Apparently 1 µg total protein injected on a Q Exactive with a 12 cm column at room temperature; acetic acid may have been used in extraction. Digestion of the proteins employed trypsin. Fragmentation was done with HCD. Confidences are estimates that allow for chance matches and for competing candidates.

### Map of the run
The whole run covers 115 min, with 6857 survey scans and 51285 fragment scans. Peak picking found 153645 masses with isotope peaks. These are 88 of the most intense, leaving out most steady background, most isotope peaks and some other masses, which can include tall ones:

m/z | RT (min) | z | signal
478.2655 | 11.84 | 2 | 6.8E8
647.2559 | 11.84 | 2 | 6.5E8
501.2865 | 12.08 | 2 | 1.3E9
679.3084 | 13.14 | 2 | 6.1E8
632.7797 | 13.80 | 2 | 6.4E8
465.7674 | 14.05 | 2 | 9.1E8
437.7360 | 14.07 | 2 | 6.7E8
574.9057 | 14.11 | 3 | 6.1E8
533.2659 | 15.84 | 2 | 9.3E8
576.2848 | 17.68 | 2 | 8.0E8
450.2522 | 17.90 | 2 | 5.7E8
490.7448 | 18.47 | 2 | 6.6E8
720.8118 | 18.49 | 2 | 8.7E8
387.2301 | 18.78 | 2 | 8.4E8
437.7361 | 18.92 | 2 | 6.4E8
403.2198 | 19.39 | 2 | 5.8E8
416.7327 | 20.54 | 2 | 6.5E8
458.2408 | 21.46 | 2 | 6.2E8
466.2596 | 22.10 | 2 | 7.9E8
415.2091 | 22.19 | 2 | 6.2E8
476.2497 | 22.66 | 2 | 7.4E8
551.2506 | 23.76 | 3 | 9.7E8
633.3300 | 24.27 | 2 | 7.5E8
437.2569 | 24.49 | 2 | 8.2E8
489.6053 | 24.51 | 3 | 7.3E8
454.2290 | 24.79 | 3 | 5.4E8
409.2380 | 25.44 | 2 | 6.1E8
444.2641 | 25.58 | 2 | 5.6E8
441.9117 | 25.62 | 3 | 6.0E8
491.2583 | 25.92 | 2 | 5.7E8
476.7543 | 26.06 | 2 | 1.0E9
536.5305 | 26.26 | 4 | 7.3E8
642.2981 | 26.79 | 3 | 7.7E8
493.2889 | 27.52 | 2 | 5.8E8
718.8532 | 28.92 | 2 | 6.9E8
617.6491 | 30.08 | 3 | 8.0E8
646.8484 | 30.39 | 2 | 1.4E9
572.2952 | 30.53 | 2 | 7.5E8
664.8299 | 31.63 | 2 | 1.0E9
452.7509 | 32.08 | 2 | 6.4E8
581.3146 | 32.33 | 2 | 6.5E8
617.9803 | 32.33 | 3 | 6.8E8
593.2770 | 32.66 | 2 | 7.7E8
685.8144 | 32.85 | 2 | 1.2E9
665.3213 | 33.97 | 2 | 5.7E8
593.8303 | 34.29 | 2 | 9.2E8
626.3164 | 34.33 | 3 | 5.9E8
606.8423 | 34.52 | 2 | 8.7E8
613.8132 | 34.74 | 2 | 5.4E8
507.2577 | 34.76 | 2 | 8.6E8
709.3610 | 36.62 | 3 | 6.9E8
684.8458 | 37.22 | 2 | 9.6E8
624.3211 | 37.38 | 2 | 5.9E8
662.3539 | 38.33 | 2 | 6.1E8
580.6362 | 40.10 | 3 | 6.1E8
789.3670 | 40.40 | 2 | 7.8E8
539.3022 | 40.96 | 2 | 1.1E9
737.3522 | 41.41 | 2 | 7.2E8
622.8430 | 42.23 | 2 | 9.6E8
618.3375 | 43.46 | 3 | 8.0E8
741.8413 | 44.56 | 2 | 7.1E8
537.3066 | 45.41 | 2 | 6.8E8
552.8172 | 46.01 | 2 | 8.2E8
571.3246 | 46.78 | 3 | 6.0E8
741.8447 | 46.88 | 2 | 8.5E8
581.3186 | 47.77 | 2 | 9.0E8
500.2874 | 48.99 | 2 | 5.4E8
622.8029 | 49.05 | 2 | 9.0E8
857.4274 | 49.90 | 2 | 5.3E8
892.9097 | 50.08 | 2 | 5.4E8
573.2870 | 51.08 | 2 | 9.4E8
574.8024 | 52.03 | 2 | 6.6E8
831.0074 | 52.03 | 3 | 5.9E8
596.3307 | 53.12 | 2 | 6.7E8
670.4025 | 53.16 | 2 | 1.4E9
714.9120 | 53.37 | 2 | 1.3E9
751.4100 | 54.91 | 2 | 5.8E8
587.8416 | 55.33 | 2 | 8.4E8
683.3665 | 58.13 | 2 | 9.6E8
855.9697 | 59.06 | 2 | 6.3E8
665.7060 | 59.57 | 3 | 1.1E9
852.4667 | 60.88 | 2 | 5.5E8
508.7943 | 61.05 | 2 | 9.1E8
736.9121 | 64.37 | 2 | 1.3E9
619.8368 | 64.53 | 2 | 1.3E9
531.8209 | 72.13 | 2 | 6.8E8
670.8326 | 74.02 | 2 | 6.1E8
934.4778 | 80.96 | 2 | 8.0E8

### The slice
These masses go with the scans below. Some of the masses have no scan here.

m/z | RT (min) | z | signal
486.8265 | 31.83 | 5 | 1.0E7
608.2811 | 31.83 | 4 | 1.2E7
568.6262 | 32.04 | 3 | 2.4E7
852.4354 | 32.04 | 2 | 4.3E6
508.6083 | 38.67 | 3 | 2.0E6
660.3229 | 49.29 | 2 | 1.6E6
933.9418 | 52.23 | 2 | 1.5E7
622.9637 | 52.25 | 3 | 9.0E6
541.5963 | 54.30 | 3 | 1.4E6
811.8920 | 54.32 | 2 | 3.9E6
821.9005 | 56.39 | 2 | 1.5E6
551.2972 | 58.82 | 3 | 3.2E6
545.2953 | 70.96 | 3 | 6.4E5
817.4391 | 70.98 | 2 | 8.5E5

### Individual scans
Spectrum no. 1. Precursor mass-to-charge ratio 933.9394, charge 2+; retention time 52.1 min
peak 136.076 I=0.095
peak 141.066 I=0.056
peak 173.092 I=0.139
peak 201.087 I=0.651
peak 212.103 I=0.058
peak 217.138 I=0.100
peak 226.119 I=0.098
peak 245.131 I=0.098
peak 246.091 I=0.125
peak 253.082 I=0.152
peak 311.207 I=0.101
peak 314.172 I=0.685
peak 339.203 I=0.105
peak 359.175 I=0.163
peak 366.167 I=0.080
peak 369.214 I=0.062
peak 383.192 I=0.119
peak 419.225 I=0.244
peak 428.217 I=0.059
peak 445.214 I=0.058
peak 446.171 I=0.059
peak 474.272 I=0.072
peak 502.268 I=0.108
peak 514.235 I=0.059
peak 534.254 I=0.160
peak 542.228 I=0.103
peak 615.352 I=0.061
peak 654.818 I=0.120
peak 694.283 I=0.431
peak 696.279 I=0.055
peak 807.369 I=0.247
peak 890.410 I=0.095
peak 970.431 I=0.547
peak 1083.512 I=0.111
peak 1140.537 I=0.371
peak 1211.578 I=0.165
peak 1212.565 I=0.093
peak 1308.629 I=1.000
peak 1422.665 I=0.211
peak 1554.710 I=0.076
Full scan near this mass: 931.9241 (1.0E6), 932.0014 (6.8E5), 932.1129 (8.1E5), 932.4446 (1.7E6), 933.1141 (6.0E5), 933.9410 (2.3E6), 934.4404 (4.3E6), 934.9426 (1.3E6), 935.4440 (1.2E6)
Matched peaks: 419.225: y4, 534.254: y5 +D, 694.283: y6 +C[Carbamidomethyl], 807.369: y7 +I, 970.431: y8 +Y, 1083.512: y9 +I, 1140.537: y10 +G, 1211.578: y11 +A, 1308.629: y12 +P, 654.818: y12(2+), 1422.665: y13 +N, 201.087: b2 +AE, 314.172: b3 +L, 445.214: b4 +M, 542.228: b5-17, 173.092: a2, 212.103: int. NP, 217.138: int. LM-28, 226.119: int. PAG, 245.131: int. LM, 246.091: int. MN, 339.203: int. PAGI, 359.175: int. LMN, 446.171: int. IC[Carbamidomethyl]DG, 502.268: int. PAGIY, 615.352: int. PAGIYI, 136.076: imm Y
Leading candidate: AELMNPAGIYIC[Carbamidomethyl]DGSQK
Est. probability: 99%
Not ruled out: none in contention

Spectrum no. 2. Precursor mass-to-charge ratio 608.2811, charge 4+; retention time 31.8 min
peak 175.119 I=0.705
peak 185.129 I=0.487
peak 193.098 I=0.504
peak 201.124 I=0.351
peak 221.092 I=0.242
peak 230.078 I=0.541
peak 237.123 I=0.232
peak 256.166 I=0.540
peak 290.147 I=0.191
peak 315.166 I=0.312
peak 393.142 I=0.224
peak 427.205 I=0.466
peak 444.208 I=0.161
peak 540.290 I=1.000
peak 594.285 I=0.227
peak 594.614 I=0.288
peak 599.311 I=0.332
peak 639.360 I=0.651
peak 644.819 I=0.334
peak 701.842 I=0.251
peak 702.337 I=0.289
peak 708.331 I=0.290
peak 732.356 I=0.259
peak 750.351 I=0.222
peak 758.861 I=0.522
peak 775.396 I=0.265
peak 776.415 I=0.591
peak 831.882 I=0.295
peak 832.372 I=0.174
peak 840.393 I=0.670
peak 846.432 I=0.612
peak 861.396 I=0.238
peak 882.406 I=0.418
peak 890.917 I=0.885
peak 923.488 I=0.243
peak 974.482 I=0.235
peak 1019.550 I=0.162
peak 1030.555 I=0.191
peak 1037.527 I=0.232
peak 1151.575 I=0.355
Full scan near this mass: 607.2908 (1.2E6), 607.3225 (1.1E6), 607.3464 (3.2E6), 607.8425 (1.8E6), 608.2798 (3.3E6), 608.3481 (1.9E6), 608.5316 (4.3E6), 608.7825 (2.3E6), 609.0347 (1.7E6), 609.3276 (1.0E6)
Matched peaks: 175.119: y1 +R, 290.147: y2 +D, 427.205: y3 +H, 540.290: y4 +L, 639.360: y5 +V, 776.415: y6 +H, 923.488: y7 +F, 1037.527: y8 +N, 1151.575: y9 +N, 644.819: y10(2+) +H, 701.842: y11(2+) +N, 758.861: y12(2+) +N, 840.393: y13(2+) +Y, 890.917: y14(2+) +T, 594.285: y14(3+), 708.331: y18(3+), 750.351: y12-17(2+), 831.882: y13-17(2+), 882.406: y14-17(2+), 193.098: int. GY-28, 221.092: int. GY, 230.078: int. GGD, 393.142: int. YGGD, 594.614: y14(3+) 13C
Leading candidate: SGYGGDITYNNHNNFHVLHDR
Est. probability: 99%
Not ruled out: none in contention

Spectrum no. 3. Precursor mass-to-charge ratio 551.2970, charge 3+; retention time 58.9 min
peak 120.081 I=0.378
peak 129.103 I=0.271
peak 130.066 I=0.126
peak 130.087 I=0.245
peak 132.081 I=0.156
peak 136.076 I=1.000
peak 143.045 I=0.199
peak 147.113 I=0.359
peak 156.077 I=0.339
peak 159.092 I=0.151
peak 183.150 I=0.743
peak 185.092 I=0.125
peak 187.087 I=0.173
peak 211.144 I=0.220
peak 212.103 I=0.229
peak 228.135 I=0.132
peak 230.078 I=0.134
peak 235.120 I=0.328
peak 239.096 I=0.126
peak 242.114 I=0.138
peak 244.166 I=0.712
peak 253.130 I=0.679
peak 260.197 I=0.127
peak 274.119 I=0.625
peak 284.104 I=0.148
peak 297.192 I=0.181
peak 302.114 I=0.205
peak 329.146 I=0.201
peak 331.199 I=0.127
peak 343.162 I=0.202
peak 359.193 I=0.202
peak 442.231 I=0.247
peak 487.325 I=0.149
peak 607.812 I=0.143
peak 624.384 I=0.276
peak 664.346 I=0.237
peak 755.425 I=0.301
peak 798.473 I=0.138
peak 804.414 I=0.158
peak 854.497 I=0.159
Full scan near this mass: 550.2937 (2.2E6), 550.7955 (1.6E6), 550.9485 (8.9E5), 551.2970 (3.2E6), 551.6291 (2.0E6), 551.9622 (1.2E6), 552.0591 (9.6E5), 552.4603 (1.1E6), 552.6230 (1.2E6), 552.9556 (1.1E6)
Matched peaks: 147.113: y1 +K, 260.197: y2 +L, 487.325: y4 +IN, 244.166: y4(2+), 624.384: y5 +H, 755.425: y6 +M, 854.497: y7 +V, 607.812: y10(2+) +NDM, 664.346: y11(2+) +L, 212.103: b3 +GGP, 129.103: y1-18, 130.087: y1-17, 343.162: int. LND
Leading candidate: GGPILNDMVMHINLK
Est. probability: 99%
Not ruled out: none in contention

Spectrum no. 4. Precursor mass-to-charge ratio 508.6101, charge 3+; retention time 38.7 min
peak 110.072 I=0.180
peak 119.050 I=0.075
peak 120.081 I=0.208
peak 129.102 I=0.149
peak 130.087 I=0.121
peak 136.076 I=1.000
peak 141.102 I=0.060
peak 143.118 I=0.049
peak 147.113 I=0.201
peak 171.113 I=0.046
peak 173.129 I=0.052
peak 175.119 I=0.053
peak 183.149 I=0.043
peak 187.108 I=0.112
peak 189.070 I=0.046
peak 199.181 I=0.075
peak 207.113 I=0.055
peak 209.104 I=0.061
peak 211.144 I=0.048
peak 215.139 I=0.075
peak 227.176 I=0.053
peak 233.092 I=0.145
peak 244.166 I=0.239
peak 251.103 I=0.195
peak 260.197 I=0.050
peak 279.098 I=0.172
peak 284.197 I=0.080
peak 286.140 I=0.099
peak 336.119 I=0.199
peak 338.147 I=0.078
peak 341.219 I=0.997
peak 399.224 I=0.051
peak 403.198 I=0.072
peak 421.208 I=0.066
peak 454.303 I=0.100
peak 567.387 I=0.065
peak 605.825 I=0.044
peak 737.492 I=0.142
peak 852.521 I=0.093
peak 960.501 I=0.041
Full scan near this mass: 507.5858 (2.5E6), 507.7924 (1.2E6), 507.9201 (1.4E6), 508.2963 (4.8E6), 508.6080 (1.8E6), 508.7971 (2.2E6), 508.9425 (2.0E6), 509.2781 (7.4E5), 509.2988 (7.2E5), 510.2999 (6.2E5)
Matched peaks: 147.113: y1 +K, 260.197: y2 +I, 960.501: y8, 605.825: y10(2+) +HI, 129.102: y1-18, 130.087: y1-17, 215.139: a2, 110.072: imm H
Leading candidate: IEAHIENDQLTIK
Est. probability: 90%
Not ruled out: none in contention

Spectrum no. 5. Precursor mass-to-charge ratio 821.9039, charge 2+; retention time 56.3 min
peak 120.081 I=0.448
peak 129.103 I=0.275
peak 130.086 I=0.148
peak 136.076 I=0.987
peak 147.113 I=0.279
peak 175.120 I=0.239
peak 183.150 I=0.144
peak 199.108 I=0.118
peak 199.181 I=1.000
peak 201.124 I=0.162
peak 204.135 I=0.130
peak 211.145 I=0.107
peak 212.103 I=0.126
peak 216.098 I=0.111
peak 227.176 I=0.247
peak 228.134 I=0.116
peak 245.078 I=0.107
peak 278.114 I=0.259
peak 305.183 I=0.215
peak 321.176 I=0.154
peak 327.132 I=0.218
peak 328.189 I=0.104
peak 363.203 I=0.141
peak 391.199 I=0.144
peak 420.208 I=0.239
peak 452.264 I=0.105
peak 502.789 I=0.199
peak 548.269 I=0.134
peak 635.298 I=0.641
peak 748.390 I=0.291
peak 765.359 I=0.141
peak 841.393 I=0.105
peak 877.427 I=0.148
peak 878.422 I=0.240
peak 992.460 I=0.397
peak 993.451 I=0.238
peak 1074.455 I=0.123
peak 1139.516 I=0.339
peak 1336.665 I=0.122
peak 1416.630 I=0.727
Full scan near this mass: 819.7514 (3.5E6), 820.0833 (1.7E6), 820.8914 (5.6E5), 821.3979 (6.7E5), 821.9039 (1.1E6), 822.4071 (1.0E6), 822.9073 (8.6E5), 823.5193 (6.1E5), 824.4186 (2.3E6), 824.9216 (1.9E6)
Matched peaks: 147.113: y1 +K, 204.135: y2 +G, 305.183: y3 +T, 420.208: y4 +D, 548.269: y5 +Q, 635.298: y6 +S, 748.390: y7 +I, 877.427: y8 +E, 992.460: y9 +D, 1139.516: y10 +F, 1416.630: y13 +GGY, 765.359: y14(2+) +I, 227.176: b2 +LI, 129.103: y1-18, 130.086: y1-17, 199.181: a2, 201.124: int. IS, 216.098: int. SQ, 228.134: int. IGG, 245.078: int. DE, 278.114: int. GGY, 391.199: int. IGGY, 120.081: imm F, 136.076: imm Y
Leading candidate: LIGGYFDEISQDTGK
Est. probability: 99%
Not ruled out: none in contention

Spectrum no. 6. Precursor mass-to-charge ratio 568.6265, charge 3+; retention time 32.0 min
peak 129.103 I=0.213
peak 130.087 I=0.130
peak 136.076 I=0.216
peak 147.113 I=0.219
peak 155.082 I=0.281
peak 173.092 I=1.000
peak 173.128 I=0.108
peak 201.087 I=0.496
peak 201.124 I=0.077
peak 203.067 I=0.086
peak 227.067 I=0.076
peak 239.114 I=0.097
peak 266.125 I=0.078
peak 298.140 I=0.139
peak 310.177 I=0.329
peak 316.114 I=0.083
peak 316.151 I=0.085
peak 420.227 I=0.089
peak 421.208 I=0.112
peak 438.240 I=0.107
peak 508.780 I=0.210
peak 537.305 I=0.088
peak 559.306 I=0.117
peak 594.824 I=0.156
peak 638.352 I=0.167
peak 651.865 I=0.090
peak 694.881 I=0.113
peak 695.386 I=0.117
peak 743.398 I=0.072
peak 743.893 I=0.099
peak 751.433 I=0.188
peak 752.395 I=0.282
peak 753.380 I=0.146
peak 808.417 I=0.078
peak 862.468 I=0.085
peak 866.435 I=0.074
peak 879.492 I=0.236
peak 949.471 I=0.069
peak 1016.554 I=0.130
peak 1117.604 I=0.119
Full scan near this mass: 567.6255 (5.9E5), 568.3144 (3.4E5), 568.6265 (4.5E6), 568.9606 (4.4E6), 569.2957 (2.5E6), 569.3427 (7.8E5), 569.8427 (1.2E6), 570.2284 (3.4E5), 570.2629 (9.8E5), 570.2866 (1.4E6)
Matched peaks: 147.113: y1 +K, 310.177: y2 +Y, 438.240: y3 +Q, 537.305: y4 +V, 638.352: y5 +T, 751.433: y6 +L, 879.492: y7 +Q, 1016.554: y8 +H, 508.780: y8(2+), 1117.604: y9 +T, 559.306: y9(2+), 594.824: y10(2+) +A, 694.881: y12(2+) +SL, 752.395: y13(2+) +D, 201.087: b2 +AE, 316.114: b3 +D, 129.103: y1-18, 130.087: y1-17, 420.227: y3-18, 421.208: y3-17, 862.468: y7-17, 173.092: a2, 173.128: int. SL-28, 201.124: int. SL, 203.067: int. DS, 239.114: int. TH, 266.125: int. HQ, 298.140: int. DSL-18, 316.151: int. DSL, 136.076: imm Y, 695.386: y12(2+) 13C
Leading candidate: AEDSLATHQLTVQYK
Est. probability: 99%
Not ruled out: none in contention

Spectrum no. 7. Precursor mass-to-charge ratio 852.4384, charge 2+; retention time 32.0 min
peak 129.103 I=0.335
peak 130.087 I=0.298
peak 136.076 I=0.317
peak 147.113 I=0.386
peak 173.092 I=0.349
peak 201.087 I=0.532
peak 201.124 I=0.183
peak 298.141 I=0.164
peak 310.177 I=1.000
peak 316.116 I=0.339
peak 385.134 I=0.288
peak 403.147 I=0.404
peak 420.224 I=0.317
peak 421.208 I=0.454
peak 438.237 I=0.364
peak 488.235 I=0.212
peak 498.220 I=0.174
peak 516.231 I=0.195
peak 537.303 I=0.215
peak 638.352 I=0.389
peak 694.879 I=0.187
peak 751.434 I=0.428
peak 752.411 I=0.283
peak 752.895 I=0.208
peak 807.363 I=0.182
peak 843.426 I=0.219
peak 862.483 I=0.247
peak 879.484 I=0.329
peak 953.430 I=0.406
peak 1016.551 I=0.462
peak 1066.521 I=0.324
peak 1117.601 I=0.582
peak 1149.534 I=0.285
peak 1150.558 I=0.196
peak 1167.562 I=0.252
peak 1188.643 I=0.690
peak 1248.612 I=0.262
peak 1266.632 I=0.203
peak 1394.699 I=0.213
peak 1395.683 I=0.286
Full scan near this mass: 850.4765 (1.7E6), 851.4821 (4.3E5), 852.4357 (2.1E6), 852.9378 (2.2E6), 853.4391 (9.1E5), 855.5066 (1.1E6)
The same neutral mass as scan 6, in a different charge state and at about the same time. Recurring here: scan 6's y3, y4, y5, y6, y7, y8, y9 and y12(2+).
Matched peaks: 147.113: y1 +K, 310.177: y2 +Y, 438.237: y3 +Q, 537.303: y4 +V, 638.352: y5 +T, 751.434: y6 +L, 879.484: y7 +Q, 1016.551: y8 +H, 1117.601: y9 +T, 1188.643: y10 +A, 694.879: y12(2+) +SL, 201.087: b2 +AE, 316.116: b3 +D, 403.147: b4 +S, 516.231: b5 +L, 953.430: b9, 1066.521: b10 +L, 1167.562: b11 +T, 1266.632: b12 +V, 1394.699: b13 +Q, 129.103: y1-18, 130.087: y1-17, 420.224: y3-18, 421.208: y3-17, 385.134: b4-18, 498.220: b5-18, 807.363: b8-18, 1248.612: b12-18, 173.092: a2, 488.235: a5, 843.426: precursor-18(2+), 201.124: int. SL, 136.076: imm Y
Leading candidate: AEDSLATHQLTVQYK
Est. probability: 99%
Not ruled out: none in contention

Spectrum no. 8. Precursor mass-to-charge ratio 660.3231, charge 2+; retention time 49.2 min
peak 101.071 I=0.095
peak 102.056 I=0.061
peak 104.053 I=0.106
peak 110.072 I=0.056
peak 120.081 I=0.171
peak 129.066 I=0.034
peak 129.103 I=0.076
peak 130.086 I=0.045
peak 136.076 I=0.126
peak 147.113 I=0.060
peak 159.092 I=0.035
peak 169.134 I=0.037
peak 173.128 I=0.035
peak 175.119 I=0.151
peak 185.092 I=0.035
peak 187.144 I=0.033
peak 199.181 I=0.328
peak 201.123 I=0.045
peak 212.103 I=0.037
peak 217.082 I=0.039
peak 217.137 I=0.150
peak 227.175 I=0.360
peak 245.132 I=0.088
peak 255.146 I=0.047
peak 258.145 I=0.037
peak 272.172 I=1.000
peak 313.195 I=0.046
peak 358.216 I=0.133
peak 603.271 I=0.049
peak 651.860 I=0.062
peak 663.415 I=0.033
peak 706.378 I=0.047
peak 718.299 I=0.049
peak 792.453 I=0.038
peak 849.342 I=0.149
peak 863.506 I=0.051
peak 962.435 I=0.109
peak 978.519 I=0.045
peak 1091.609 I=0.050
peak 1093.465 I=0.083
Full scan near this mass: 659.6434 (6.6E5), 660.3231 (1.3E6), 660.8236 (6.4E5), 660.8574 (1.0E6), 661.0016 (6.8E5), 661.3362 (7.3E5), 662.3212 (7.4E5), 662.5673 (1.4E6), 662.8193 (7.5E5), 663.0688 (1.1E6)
Matched peaks: 175.119: y1 +R, 272.172: y2 +P, 603.271: y5 +SED, 718.299: y6 +D, 849.342: y7 +M, 1093.465: y9 +MI, 227.175: b2 +LL, 358.216: b3 +M, 255.146: y2-17, 199.181: a2, 217.082: int. SE, 217.137: int. LM-28, 245.132: int. LM, 102.056: imm E, 104.053: imm M
Leading candidate: LLMIMDSEDPR
Est. probability: 99%
Not ruled out: none in contention

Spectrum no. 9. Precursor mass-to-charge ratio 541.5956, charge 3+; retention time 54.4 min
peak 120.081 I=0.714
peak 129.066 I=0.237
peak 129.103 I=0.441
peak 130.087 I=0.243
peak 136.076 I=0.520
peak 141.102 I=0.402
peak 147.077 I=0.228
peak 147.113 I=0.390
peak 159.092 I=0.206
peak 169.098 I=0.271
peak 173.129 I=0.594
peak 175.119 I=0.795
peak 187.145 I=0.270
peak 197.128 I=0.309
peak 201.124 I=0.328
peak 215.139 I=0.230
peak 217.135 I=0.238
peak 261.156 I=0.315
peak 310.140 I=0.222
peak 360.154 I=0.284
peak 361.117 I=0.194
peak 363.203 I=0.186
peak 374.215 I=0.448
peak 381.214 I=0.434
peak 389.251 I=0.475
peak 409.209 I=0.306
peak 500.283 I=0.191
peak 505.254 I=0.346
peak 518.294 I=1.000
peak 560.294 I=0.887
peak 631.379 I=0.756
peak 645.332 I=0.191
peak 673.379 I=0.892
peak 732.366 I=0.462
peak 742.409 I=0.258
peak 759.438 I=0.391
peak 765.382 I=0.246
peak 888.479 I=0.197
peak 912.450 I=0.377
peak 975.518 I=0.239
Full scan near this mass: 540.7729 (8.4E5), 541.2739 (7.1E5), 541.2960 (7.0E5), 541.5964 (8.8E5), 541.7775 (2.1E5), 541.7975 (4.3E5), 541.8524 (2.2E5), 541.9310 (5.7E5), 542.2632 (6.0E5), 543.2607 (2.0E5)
Matched peaks: 175.119: y1 +R, 389.251: y3 +TL, 518.294: y4 +E, 631.379: y5 +I, 759.438: y6 +Q, 888.479: y7 +E, 975.518: y8 +S, 500.283: y4-18, 742.409: y6-17, 147.077: a2, 361.117: int. MDN
Leading candidate: SSMDNLSEQIETLR
Est. probability: 99%
Not ruled out: none in contention

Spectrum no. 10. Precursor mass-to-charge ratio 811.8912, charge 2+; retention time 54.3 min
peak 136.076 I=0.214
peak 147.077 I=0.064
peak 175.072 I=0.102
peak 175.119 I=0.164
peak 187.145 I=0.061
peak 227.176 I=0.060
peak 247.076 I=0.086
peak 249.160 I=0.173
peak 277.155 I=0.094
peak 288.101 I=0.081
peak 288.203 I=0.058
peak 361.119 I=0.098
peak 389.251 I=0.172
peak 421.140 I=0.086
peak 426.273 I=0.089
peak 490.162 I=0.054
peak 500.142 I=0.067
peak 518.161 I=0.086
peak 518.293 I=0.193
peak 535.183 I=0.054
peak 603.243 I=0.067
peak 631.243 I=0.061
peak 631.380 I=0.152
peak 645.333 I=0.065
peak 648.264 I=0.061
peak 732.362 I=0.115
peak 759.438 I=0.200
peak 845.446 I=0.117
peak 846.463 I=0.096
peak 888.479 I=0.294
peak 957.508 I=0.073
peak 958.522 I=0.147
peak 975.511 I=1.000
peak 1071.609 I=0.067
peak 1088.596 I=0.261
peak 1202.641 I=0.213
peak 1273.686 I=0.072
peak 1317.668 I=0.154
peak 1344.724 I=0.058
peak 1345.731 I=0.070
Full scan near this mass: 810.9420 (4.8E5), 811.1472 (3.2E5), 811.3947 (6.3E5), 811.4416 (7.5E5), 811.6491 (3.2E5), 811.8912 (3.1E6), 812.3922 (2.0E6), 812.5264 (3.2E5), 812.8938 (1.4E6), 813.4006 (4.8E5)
Same neutral mass as scan 9, in a different charge state and at about the same time. The peaks in common include that scan's y1, y3, y4, y5, y6, y7 and y8.
Matched peaks: 175.119: y1 +R, 288.203: y2 +L, 389.251: y3 +T, 518.293: y4 +E, 631.380: y5 +I, 759.438: y6 +Q, 888.479: y7 +E, 975.511: y8 +S, 1088.596: y9 +L, 1202.641: y10 +N, 1317.668: y11 +D, 175.072: b2 +SS, 421.140: b4 +MD, 535.183: b5 +N, 648.264: b6 +L, 957.508: y8-18, 288.101: b3-18, 518.161: b5-17, 631.243: b6-17, 147.077: a2, 247.076: int. MD, 361.119: int. MDN
Leading candidate: SSMDNLSEQIETLR
Est. probability: 99%
Not ruled out: none in contention

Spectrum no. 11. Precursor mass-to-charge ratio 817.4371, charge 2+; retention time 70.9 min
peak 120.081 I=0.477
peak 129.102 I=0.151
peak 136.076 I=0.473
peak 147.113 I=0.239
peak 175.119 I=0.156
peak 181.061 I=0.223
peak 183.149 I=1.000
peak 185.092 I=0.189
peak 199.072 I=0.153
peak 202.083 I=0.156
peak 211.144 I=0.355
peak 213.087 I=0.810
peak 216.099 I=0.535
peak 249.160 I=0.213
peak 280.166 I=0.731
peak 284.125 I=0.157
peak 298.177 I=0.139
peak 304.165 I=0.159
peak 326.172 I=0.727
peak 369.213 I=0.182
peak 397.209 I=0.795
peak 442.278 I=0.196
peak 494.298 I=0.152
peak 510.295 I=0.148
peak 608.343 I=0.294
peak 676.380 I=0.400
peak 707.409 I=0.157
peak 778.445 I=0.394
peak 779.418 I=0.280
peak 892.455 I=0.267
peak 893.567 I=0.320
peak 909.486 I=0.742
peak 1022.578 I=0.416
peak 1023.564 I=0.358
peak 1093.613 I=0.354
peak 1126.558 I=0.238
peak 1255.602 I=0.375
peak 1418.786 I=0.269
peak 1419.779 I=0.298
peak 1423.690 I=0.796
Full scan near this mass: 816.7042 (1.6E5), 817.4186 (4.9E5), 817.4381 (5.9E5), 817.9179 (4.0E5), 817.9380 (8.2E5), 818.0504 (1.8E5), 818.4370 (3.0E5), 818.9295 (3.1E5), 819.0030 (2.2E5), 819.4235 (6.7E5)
Matched peaks: 147.113: y1 +K, 494.298: y4 +TFV, 608.343: y5 +N, 707.409: y6 +V, 778.445: y7 +A, 909.486: y8 +M, 1022.578: y9 +I, 1093.613: y10 +A, 1418.786: y13 +PDL, 216.099: b2 +SQ, 129.102: y1-18, 892.455: y8-17, 199.072: b2-17, 326.172: int. PDL, 397.209: int. PDLA, 510.295: int. PDLAI, 120.081: imm F, 1419.779: y13 13C
Leading candidate: SQPDLAIMAVNTFVK
Est. probability: 99%
Not ruled out: none in contention

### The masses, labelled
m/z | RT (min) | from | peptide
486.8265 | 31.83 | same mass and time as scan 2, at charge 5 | SGYGGDITYNNHNNFHVLHDR
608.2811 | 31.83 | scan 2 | SGYGGDITYNNHNNFHVLHDR
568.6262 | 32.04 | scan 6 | AEDSLATHQLTVQYK
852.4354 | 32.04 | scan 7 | AEDSLATHQLTVQYK
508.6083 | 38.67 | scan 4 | IEAHIENDQLTIK
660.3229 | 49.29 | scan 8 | LLMIMDSEDPR
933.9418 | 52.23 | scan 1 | AELMNPAGIYIC[Carbamidomethyl]DGSQK
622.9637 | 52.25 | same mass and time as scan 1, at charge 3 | AELMNPAGIYIC[Carbamidomethyl]DGSQK
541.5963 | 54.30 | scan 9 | SSMDNLSEQIETLR
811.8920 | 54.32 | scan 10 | SSMDNLSEQIETLR
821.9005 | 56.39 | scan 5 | LIGGYFDEISQDTGK
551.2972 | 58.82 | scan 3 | GGPILNDMVMHINLK
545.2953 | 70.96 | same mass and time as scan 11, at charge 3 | SQPDLAIMAVNTFVK
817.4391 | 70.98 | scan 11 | SQPDLAIMAVNTFVK